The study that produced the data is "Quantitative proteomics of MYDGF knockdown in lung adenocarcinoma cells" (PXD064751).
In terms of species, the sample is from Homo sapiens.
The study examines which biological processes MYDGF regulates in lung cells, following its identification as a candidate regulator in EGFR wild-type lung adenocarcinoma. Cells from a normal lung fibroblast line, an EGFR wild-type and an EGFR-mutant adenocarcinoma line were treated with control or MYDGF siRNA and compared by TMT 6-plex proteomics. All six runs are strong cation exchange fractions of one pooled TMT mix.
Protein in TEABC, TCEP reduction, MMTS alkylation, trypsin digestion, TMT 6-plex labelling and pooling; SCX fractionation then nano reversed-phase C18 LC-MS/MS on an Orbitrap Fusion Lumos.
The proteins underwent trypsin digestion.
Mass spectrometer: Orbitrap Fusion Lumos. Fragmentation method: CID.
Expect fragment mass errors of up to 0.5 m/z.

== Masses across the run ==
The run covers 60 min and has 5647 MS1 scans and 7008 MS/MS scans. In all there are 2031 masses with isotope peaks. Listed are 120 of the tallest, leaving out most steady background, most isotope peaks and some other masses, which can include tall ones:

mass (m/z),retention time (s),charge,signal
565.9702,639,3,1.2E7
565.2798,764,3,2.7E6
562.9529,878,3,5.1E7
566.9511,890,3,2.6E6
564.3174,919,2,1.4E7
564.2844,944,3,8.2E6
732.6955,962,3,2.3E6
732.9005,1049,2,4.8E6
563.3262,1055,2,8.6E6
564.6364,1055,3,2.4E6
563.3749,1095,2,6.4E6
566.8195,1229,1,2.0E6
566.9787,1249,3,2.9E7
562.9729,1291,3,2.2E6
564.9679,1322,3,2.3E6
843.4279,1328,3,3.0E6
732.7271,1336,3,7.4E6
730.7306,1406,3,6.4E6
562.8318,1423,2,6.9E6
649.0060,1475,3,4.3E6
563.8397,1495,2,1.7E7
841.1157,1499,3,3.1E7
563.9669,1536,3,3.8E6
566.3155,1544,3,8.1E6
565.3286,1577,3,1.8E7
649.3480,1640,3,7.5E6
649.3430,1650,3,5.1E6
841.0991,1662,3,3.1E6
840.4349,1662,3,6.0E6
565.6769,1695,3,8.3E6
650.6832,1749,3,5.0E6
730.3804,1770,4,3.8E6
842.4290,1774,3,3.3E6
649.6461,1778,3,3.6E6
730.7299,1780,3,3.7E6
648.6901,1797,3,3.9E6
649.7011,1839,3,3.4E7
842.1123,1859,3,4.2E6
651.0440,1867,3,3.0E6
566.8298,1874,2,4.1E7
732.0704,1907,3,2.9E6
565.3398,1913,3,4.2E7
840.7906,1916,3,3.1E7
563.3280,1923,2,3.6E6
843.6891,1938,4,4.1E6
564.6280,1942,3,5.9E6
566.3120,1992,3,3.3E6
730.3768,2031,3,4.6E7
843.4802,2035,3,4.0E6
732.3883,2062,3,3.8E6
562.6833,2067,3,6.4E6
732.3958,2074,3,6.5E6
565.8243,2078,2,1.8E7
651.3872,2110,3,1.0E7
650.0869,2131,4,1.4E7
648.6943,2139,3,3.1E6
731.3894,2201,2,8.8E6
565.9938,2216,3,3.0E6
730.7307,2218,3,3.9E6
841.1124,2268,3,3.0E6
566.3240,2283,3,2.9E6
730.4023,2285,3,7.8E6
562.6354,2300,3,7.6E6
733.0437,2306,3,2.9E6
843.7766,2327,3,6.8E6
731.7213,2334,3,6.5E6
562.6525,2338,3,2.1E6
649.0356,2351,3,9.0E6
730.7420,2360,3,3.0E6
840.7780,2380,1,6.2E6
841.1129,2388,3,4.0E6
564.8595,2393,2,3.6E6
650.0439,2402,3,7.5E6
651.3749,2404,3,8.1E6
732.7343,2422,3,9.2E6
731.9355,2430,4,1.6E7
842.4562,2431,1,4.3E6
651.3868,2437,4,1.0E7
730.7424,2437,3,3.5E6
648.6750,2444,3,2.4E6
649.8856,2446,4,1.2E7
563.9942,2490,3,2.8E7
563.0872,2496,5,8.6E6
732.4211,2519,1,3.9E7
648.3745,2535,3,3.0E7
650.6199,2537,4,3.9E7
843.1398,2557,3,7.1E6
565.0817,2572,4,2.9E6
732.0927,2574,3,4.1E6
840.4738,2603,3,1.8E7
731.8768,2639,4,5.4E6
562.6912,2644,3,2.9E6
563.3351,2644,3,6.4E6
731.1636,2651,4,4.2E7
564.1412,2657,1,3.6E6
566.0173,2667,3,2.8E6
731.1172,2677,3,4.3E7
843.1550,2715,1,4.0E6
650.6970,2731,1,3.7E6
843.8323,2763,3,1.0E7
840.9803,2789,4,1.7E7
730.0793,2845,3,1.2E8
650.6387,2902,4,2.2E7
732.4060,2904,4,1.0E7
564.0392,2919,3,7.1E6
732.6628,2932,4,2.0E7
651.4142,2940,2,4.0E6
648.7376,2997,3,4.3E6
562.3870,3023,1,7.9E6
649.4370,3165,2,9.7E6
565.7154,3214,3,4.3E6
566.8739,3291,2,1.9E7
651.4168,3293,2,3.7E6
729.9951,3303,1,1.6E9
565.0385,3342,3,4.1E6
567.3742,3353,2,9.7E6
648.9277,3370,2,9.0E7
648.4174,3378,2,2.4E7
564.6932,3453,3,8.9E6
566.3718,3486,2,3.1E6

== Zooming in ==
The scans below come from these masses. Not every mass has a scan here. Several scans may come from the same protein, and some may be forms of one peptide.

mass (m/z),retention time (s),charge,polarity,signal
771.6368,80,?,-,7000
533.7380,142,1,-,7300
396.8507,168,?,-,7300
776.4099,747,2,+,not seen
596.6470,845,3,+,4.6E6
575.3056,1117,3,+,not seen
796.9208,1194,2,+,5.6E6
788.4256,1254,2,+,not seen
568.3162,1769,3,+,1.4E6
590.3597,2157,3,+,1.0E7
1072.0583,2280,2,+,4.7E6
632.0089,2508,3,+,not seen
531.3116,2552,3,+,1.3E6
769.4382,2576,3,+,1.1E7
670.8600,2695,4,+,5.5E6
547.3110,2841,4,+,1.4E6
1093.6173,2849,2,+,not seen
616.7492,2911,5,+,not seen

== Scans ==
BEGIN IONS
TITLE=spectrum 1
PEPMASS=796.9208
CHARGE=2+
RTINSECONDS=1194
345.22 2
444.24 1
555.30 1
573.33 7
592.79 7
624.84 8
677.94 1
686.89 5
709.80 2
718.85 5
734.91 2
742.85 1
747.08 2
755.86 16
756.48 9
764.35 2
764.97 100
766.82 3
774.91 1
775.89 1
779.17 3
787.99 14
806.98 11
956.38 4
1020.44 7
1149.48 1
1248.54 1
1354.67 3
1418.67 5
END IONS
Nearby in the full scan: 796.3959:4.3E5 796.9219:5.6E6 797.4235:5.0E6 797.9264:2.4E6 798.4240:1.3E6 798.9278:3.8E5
Possible identities: {"[+229.1629]-DLTQM[+15.9949]ADELRR": 0.99}
Protein: N-alpha-acetyltransferase 10 (NAA10, P41227)
What each peak is:
- 444.24: y3
- 555.30: y4-H2O
- 573.33: y4
- 624.84: y10++
- 787.99: precursor-H2O++
- 1020.44: b7
- 1149.48: b8
- 1418.67: b10

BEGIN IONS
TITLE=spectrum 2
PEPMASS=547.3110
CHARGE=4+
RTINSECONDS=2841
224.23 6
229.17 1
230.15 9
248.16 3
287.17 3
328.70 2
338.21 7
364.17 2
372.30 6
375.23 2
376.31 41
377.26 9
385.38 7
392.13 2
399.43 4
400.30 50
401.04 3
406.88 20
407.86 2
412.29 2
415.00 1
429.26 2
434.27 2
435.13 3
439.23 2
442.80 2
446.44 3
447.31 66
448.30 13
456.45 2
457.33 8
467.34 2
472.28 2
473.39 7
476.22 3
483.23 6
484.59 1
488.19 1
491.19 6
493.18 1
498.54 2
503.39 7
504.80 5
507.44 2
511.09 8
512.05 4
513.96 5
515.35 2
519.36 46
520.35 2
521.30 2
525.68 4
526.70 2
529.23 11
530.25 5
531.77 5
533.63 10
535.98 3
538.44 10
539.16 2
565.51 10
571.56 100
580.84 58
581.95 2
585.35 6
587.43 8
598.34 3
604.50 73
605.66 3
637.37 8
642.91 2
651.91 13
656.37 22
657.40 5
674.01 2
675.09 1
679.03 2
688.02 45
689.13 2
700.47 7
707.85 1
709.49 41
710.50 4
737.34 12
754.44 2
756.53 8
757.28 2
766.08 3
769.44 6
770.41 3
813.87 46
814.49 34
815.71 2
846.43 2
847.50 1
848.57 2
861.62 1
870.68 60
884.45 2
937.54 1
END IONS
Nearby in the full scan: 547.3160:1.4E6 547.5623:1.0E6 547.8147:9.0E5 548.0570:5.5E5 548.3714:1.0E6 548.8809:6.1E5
Possible identities: {"[+229.1629]-LLEALDEM[+15.9949]LTHDIAK[+229.1629]": 0.99}
Protein: EH domain-containing protein 2 (EHD2, Q9NZN4)
What each peak is:
- 376.31: y1
- 377.26: y1 isotope
- 406.88: y5++
- 447.31: y2
- 448.30: y2 isotope
- 456.45: b2
- 511.09: y11+++
- 513.96: y7++
- 580.84: b8++
- 585.35: b3
- 587.43: y8++
- 651.91: y9++
- 656.37: b4
- 688.02: b10++
- 709.49: y10++
- 756.53: b11++
- 766.08: y11++
- 769.44: b5
- 770.41: b5 isotope
- 813.87: b12++
- 870.68: b13++
- 884.45: b6

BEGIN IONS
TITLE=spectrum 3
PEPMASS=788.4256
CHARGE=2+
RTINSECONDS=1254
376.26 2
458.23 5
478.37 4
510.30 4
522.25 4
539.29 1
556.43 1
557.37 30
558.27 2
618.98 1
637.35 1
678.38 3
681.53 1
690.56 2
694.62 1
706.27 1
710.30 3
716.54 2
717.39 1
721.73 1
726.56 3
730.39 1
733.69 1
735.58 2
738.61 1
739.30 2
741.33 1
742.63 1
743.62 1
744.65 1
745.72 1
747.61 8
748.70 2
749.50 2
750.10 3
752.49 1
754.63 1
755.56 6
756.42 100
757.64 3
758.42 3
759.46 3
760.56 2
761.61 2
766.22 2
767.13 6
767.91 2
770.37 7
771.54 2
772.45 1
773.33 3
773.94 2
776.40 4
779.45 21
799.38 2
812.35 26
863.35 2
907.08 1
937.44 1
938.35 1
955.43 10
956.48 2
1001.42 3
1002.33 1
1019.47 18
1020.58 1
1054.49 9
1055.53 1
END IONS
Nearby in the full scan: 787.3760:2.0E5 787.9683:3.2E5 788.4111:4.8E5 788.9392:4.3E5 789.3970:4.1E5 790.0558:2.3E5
Possible identities: {"[+229.1629]-LVDPERDM[+15.9949]SLR": 0.90}
Protein: Caprin-1 (CAPRIN1, Q14444)
What each peak is:
- 510.30: y8++
- 522.25: y4
- 557.37: b3
- 558.27: b3 isotope
- 776.40: y6-NH3
- 779.45: precursor-H2O++
- 1001.42: y8-H2O
- 1002.33: y8-H2O isotope
- 1019.47: y8
- 1020.58: y8 isotope
- 1054.49: b7
- 1055.53: b7 isotope

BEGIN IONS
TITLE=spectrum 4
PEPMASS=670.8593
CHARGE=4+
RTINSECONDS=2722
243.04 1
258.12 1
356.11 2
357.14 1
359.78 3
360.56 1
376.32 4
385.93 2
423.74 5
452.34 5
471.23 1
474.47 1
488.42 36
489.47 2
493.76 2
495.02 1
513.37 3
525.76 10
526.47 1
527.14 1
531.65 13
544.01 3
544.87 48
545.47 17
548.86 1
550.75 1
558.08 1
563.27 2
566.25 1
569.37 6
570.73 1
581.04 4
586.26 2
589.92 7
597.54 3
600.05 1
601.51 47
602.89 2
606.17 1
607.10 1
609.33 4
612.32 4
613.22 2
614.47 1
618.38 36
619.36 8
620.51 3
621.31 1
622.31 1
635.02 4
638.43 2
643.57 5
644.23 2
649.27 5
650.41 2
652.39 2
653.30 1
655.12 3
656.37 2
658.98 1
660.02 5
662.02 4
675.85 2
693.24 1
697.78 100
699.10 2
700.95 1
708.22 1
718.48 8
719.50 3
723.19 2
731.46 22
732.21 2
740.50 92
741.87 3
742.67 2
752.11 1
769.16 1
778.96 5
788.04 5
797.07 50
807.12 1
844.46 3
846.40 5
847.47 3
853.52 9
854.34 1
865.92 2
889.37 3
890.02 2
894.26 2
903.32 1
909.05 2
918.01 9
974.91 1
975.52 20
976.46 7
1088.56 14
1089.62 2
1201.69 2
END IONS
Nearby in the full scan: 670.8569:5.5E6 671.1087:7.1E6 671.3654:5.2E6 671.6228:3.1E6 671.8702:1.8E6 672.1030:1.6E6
Possible identities: {"[+229.1629]-LLYVQELLEDGQM[+15.9949]DQFHK[+229.1629]": 0.99}
Protein: Actin-related protein 5 (ACTR5, Q9H9F9)
What each peak is:
- 376.32: y1
- 513.37: y2
- 525.76: y6++ or y11-H2O+++
- 531.65: y11+++
- 544.87: b7++
- 601.51: b8++ or b3-H2O
- 618.38: y8++
- 675.85: y9++
- 718.48: b4
- 719.50: b4 isotope
- 731.46: y10-H2O++
- 740.50: y10++
- 797.07: y11++
- 846.40: b5
- 847.47: b5 isotope
- 853.52: y12++
- 889.37: b13++
- 918.01: y13++
- 975.52: b6
- 976.46: b6 isotope
- 1088.56: b7
- 1089.62: b7 isotope

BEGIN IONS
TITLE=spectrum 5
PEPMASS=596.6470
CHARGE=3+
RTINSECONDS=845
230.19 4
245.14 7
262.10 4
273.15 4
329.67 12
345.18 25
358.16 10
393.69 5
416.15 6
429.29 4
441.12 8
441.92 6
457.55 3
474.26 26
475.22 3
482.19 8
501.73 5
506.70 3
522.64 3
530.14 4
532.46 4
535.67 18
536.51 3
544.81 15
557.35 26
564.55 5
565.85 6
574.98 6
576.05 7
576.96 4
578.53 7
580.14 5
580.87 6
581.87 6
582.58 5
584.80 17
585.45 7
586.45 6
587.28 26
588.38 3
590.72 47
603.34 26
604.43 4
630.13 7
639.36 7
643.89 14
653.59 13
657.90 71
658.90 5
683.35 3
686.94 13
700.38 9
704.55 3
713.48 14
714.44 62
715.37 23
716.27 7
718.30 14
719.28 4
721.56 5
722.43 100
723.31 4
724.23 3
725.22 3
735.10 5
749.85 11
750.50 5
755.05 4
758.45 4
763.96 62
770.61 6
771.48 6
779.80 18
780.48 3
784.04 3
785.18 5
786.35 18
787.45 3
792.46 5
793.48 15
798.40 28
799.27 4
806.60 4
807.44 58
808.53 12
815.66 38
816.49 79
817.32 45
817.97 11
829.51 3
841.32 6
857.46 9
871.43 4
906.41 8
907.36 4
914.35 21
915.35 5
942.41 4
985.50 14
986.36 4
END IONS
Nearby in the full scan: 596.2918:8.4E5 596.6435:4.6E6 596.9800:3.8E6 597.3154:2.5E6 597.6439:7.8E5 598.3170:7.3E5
Possible identities: {"[+229.1629]-DAGGGAGAAGRDELVSR": 0.99}
Protein: Protein arginine N-methyltransferase 9 (PRMT9, Q6P2P2)
What each peak is:
- 262.10: y2
- 345.18: b1
- 416.15: b2
- 474.26: y4
- 475.22: y4 isotope
- 482.19: y16+++
- 501.73: y9++
- 535.67: b11++
- 587.28: b5
- 588.38: b5 isotope
- 590.72: precursor-H2O+++
- 603.34: y5
- 604.43: y5 isotope
- 657.90: b13++
- 686.94: y15++
- 700.38: y6-H2O
- 713.48: y16-H2O++
- 714.44: b14++
- 718.30: y6
- 719.28: y6 isotope
- 722.43: y16++
- 763.96: b15++
- 786.35: b8
- 787.45: b8 isotope
- 798.40: b16-H2O++
- 807.44: b16++
- 857.46: b9 or y7-NH3
- 914.35: b10
- 915.35: b10 isotope
- 985.50: y9-NH3
- 986.36: y9-NH3 isotope

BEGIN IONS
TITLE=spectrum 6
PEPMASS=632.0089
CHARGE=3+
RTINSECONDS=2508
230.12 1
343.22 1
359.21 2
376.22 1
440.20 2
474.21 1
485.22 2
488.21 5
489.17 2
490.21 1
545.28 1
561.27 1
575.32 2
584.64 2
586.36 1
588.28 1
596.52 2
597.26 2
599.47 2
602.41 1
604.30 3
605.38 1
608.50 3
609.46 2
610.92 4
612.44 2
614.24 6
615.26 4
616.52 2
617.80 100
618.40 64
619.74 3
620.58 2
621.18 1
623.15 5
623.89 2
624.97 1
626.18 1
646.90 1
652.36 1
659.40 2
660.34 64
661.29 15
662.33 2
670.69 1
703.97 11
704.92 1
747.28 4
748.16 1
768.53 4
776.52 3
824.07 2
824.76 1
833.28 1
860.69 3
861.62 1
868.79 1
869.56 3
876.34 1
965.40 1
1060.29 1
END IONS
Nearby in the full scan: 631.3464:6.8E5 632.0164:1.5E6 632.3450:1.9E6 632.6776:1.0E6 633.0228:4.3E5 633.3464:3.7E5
Possible identities: {"[+229.1629]-IMADIRAQYDELAR": 0.99}
Protein: Keratin, type I cytoskeletal 18 (KRT18, P05783) (or a close relative)
What each peak is:
- 488.21: y4
- 489.17: y4 isotope
- 617.80: y10++
- 660.34: b4
- 661.29: b4 isotope
- 703.97: b10++
- 768.53: b11++
- 776.52: y13++
- 860.69: b13++

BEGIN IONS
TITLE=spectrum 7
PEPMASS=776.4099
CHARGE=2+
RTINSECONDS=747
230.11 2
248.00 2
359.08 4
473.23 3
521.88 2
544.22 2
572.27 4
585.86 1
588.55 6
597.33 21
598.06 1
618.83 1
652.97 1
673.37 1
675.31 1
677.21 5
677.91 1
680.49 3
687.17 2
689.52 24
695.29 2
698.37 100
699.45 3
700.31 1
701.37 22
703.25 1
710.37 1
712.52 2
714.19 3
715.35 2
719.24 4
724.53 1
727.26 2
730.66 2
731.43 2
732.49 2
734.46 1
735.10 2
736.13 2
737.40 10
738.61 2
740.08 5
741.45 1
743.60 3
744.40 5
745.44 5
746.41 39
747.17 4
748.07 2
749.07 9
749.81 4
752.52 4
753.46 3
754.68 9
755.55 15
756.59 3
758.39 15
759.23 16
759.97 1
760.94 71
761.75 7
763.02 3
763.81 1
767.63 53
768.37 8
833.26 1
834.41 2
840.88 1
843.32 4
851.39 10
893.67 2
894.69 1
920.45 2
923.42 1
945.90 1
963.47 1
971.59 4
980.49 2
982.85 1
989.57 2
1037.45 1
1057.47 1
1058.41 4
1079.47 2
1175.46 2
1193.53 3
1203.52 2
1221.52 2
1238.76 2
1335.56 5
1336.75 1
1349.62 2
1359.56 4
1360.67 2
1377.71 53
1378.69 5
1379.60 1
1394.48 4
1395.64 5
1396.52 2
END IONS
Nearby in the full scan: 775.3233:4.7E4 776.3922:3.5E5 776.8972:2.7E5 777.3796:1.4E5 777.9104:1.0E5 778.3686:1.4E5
Possible identities: {"[+229.1629]-ENVEAAQSYRR": 0.99}
Protein: Cytokine receptor-like factor 3 (CRLF3, Q8IUI8)
What each peak is:
- 359.08: b1
- 473.23: b2
- 544.22: a3
- 572.27: b3
- 597.33: y10++
- 689.52: b10++
- 701.37: b4
- 744.40: a5
- 755.55: b5-NH3
- 756.59: b5-NH3 isotope
- 767.63: precursor-H2O++
- 843.32: b6
- 851.39: y7
- 971.59: b7
- 980.49: y8
- 1058.41: b8
- 1079.47: y9
- 1203.52: b9-H2O
- 1221.52: b9
- 1359.56: b10-H2O
- 1377.71: b10
- 1378.69: b10 isotope

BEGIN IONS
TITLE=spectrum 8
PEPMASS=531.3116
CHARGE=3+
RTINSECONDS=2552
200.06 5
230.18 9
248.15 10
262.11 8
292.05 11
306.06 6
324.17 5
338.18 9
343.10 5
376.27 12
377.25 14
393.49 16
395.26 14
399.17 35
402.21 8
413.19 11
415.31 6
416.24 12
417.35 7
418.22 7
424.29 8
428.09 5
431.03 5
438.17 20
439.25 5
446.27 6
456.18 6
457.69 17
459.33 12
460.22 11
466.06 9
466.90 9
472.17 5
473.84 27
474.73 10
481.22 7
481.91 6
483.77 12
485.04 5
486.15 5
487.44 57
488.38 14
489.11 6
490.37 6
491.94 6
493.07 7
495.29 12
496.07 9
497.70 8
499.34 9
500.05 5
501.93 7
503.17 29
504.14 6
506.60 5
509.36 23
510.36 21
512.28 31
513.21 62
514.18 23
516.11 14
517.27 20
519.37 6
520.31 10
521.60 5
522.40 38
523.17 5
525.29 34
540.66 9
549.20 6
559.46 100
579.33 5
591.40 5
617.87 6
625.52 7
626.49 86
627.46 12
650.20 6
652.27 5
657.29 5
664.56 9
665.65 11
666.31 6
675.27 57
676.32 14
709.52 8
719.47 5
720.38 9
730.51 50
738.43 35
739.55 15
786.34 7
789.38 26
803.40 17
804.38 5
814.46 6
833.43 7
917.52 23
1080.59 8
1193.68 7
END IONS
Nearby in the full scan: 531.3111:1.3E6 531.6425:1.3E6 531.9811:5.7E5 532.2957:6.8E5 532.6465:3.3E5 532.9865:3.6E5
Possible identities: {"[+229.1629]-LLGLYQYLHSR": 0.99}
Protein: Vacuolar fusion protein MON1 homolog A (MON1A, Q86VX9)
What each peak is:
- 200.06: y3++
- 262.11: y2
- 338.18: y5++
- 395.26: b5++
- 399.17: y3
- 402.21: y6++
- 459.33: b6++
- 483.77: y7++
- 495.29: b3-H2O or y4-NH3
- 512.28: y4
- 513.21: b3
- 514.18: b3 isotope
- 525.29: precursor-H2O+++
- 540.66: b7++ or y8++
- 625.52: y10++
- 626.49: b4
- 627.46: b4 isotope
- 675.27: y5
- 676.32: y5 isotope
- 709.52: b10++
- 786.34: y6-NH3
- 789.38: b5
- 803.40: y6
- 804.38: y6 isotope
- 917.52: b6
- 1080.59: b7
- 1193.68: b8

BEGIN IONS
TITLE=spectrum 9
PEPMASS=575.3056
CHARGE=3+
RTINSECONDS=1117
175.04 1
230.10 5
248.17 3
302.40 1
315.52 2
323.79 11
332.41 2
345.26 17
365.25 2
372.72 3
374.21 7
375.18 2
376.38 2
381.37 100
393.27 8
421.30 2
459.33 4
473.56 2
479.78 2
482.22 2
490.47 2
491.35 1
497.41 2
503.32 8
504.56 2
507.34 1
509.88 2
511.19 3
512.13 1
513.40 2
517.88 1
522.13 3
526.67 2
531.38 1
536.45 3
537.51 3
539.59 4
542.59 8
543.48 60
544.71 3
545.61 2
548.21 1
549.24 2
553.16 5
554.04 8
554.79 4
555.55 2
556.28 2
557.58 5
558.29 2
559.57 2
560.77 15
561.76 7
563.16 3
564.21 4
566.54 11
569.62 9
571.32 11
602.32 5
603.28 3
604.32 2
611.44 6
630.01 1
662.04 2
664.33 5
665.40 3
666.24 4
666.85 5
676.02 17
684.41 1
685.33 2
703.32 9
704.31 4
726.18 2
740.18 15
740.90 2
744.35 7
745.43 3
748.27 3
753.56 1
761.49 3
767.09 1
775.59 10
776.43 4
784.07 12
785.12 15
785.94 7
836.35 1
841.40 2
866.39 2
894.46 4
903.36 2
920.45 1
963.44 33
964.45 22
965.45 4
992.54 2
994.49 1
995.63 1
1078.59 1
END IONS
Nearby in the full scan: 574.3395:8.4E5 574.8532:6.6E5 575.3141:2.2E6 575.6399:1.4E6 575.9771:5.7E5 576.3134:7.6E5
Possible identities: {"[+229.1629]-YPRDPYTVEQAR": 0.99}
Protein: Peroxidasin homolog (PXDN, Q92626)
What each peak is:
- 323.79: b3++
- 374.21: y3
- 375.18: y3 isotope
- 381.37: b4++
- 393.27: b1
- 503.32: y4
- 511.19: b6++
- 569.62: precursor-H2O+++
- 602.32: y5
- 611.44: b8++
- 676.02: b9++
- 685.33: y6-H2O
- 703.32: y6
- 704.31: y6 isotope
- 740.18: b10++
- 744.35: b4-NH3
- 745.43: b4-NH3 isotope
- 761.49: b4
- 775.59: b11++
- 963.44: y8
- 964.45: y8 isotope

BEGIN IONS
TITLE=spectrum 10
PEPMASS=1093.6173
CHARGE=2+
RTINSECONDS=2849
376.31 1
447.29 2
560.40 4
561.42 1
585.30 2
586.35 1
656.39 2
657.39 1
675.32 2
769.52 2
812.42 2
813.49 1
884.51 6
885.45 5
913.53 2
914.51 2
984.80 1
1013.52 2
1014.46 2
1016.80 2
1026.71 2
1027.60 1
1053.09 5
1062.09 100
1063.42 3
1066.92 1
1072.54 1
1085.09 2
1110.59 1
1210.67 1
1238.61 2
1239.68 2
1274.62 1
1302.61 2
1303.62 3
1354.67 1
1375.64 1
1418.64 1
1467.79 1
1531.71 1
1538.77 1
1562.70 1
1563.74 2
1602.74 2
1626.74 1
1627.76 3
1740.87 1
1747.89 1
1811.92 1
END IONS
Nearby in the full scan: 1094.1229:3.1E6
The same neutral mass as scan 2, at another charge and at about the same time. Recurring here: that scan's b3, b4, b5, b6 and y2.
Possible identities: {"[+229.1629]-LLEALDEM[+15.9949]LTHDIAK[+229.1629]": 0.90}
Protein: EH domain-containing protein 2 (EHD2, Q9NZN4)
What each peak is:
- 447.29: y2
- 560.40: y3
- 561.42: y3 isotope
- 585.30: b3
- 586.35: b3 isotope
- 656.39: b4
- 769.52: b5
- 812.42: y5
- 884.51: b6
- 913.53: y6
- 914.51: y6 isotope
- 1013.52: b7
- 1026.71: y7
- 1027.60: y7 isotope

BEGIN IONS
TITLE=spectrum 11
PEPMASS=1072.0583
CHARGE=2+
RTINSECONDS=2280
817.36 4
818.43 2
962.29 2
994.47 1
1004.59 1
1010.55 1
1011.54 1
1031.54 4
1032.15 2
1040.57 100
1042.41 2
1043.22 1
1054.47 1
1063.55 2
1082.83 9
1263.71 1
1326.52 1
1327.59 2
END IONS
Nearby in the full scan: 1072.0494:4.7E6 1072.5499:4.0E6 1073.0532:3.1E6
Possible identities: {"[+229.1629]-TLEEDEEELFK[+229.1629]M[+15.9949]R": 0.60}
Protein: Ran-specific GTPase-activating protein (RANBP1, P43487), if the peptide is right
What each peak is:
- 817.36: b5
- 818.43: b5 isotope

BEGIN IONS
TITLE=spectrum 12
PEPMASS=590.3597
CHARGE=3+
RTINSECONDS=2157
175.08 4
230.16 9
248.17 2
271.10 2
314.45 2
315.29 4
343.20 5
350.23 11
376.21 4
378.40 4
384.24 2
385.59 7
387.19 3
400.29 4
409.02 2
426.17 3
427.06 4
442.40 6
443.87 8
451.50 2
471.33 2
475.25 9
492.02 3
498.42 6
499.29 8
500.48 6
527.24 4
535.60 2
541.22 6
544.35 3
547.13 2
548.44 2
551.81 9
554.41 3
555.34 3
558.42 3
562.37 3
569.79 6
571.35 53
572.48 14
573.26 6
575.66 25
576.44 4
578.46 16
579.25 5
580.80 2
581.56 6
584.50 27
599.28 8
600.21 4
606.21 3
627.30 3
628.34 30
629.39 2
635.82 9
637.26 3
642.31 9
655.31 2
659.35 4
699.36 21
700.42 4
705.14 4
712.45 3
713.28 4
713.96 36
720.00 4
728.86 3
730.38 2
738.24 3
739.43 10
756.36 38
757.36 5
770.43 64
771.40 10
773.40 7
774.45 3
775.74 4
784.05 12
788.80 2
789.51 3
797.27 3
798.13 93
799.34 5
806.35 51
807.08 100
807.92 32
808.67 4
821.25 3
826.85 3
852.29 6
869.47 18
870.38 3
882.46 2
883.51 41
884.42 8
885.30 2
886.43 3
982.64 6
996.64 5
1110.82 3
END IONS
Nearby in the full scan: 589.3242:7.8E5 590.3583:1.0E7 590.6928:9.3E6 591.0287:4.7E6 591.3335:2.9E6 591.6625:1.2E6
Possible identities: {"[+229.1629]-LGVEAALINTNLRR": 0.99}
Protein: Long-chain fatty acid transport protein 4 (SLC27A4, Q6P1M0)
What each peak is:
- 175.08: y1
- 343.20: b1
- 350.23: b5++
- 400.29: b2
- 471.33: a3
- 499.29: b3
- 558.42: y4
- 571.35: y10++
- 584.50: precursor-H2O+++
- 628.34: b4
- 629.39: b4 isotope
- 635.82: y11++
- 642.31: y5-NH3
- 659.35: y5
- 699.36: b5
- 700.42: b5 isotope
- 713.96: y13++
- 756.36: y6-NH3
- 757.36: y6-NH3 isotope
- 770.43: b6
- 771.40: b6 isotope
- 773.40: y6
- 774.45: y6 isotope
- 798.13: b13++
- 869.47: y7-NH3
- 870.38: y7-NH3 isotope
- 883.51: b7
- 884.42: b7 isotope
- 886.43: y7
- 996.64: b8

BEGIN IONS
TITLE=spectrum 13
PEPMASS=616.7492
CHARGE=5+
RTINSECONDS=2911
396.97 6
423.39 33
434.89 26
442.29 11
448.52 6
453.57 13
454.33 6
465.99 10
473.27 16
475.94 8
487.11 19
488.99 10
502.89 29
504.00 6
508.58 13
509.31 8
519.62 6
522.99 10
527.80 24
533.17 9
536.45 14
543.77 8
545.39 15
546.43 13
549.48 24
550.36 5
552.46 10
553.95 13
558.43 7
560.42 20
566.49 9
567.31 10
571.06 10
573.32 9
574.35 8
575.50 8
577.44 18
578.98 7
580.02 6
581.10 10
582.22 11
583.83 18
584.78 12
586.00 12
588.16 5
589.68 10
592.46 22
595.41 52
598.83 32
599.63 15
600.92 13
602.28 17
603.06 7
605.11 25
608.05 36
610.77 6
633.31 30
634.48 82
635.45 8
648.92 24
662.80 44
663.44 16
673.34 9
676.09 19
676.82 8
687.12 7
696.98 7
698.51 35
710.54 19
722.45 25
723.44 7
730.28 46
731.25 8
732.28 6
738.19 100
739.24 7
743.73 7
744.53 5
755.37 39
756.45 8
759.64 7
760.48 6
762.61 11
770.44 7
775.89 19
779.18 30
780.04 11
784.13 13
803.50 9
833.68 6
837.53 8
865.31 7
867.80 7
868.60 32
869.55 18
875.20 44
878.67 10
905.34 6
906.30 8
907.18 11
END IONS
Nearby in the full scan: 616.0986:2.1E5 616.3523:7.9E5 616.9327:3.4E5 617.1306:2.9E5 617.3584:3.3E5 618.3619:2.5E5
Possible identities: {"[+229.1629]-VSEPLLWELFLQAGPVVNTHM[+15.9949]PK[+229.1629]": 0.99}
Protein: Splicing factor 3B subunit 4 (SF3B4, Q15427)
What each peak is:
- 473.27: y2
- 545.39: b3
- 595.41: y14+++
- 633.31: y15+++
- 634.48: y9++
- 698.51: y11++
- 738.19: y17+++
- 755.37: b5
- 756.45: b5 isotope
- 762.61: y12++
- 779.18: b11++
- 868.60: b6
- 869.55: b6 isotope
- 878.67: b13++
- 907.18: b14++

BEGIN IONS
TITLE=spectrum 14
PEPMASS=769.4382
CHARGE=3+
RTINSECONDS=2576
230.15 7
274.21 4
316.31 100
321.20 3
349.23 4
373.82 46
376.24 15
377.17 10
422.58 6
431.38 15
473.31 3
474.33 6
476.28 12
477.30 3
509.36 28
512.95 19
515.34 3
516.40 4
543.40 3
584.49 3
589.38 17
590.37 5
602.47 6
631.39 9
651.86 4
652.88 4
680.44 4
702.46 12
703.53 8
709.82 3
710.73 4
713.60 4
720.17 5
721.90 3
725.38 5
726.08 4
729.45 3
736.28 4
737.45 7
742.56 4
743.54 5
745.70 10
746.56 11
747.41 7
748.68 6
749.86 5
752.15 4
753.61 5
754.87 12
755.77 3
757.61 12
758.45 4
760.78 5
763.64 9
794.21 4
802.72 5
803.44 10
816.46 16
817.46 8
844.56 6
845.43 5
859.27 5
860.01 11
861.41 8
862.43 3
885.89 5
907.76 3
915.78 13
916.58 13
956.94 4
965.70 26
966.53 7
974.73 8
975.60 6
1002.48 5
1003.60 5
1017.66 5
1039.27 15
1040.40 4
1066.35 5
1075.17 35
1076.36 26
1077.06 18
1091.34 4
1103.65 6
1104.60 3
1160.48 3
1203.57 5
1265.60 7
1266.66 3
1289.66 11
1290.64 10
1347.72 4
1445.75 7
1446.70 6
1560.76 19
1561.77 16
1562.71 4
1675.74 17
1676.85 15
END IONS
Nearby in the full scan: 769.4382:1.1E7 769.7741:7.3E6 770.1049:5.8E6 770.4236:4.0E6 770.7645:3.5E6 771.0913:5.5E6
Possible identities: {"[+229.1629]-FVLINWTGEGVN[+0.9840]DVRK[+229.1629]": 0.99}
Protein: Drebrin-like protein (DBNL, Q9UJU6)
What each peak is:
- 316.31: y3++
- 349.23: a1
- 373.82: y4++
- 376.24: y1
- 431.38: y5++
- 476.28: b2
- 477.30: b2 isotope
- 509.36: y7++
- 515.34: y2-NH3
- 589.38: b3
- 590.37: b3 isotope
- 602.47: y9++
- 631.39: y3
- 702.46: b4
- 729.45: y4-NH3
- 745.70: y11++
- 763.64: precursor-H2O+++
- 816.46: b5
- 817.46: b5 isotope
- 861.41: y5
- 862.43: y5 isotope
- 915.78: y14++
- 965.70: y15++
- 1002.48: b6
- 1017.66: y7
- 1103.65: b7
- 1104.60: b7 isotope
- 1203.57: y9
- 1289.66: b9
- 1290.64: b9 isotope
- 1445.75: b11
- 1446.70: b11 isotope
- 1560.76: b12
- 1561.77: b12 isotope
- 1675.74: b13
- 1676.85: b13 isotope

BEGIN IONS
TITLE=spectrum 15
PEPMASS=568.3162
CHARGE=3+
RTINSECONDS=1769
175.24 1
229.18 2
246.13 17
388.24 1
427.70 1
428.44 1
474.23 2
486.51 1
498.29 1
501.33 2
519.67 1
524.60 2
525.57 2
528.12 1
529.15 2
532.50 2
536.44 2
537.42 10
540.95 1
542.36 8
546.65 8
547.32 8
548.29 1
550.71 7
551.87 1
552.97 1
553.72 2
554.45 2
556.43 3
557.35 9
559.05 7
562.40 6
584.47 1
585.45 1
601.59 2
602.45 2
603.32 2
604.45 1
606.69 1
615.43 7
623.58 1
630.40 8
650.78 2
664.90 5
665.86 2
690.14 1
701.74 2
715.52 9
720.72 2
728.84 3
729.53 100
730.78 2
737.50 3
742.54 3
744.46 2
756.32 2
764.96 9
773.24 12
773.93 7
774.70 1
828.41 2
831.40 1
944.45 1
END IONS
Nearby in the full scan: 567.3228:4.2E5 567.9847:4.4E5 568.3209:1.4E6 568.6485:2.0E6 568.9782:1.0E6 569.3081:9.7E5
Possible identities: {"[+229.1629]-ASLENSLREVEAR": 0.99}
Protein: Keratin, type I cytoskeletal 18 (KRT18, P05783) (or a close relative)
What each peak is:
- 246.13: y2
- 474.23: y4
- 501.33: b3
- 537.42: y9++
- 550.71: b8++
- 562.40: precursor-H2O+++
- 615.43: b9++
- 630.40: b4
- 664.90: b10++
- 729.53: b11++
- 744.46: b5
- 764.96: b12++

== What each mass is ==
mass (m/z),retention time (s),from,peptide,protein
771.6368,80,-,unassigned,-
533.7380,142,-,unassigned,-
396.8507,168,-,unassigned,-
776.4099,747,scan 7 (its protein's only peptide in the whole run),[+229.1629]-ENVEAAQSYRR,CRLF3 (rests on one peptide)
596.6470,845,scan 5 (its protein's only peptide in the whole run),[+229.1629]-DAGGGAGAAGRDELVSR,PRMT9 (rests on one peptide)
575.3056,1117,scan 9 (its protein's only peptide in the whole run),[+229.1629]-YPRDPYTVEQAR,PXDN (rests on one peptide)
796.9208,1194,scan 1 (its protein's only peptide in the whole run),[+229.1629]-DLTQM[+15.9949]ADELRR,NAA10 (rests on one peptide)
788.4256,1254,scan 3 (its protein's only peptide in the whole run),[+229.1629]-LVDPERDM[+15.9949]SLR,CAPRIN1 (rests on one peptide)
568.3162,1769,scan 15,[+229.1629]-ASLENSLREVEAR,KRT18 (or a close relative)
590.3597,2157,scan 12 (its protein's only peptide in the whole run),[+229.1629]-LGVEAALINTNLRR,SLC27A4 (rests on one peptide)
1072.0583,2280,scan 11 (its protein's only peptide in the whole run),[+229.1629]-TLEEDEEELFK[+229.1629]M[+15.9949]R (uncertain),"RANBP1, if the peptide is right (rests on one peptide)"
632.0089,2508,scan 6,[+229.1629]-IMADIRAQYDELAR,KRT18 (or a close relative)
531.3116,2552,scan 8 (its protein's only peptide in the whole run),[+229.1629]-LLGLYQYLHSR,MON1A (rests on one peptide)
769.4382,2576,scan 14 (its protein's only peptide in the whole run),[+229.1629]-FVLINWTGEGVN[+0.9840]DVRK[+229.1629],DBNL (rests on one peptide)
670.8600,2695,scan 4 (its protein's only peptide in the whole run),[+229.1629]-LLYVQELLEDGQM[+15.9949]DQFHK[+229.1629],ACTR5 (rests on one peptide)
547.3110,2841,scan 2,[+229.1629]-LLEALDEM[+15.9949]LTHDIAK[+229.1629],EHD2
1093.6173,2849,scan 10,[+229.1629]-LLEALDEM[+15.9949]LTHDIAK[+229.1629],EHD2
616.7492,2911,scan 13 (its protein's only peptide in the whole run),[+229.1629]-VSEPLLWELFLQAGPVVNTHM[+15.9949]PK[+229.1629],SF3B4 (rests on one peptide)

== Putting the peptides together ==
- Scans 6 and 15: 2 peptides of Keratin, type I cytoskeletal 18 (KRT18, P05783). These scans cover residues 248-261 and 318-330 of its 430 residues.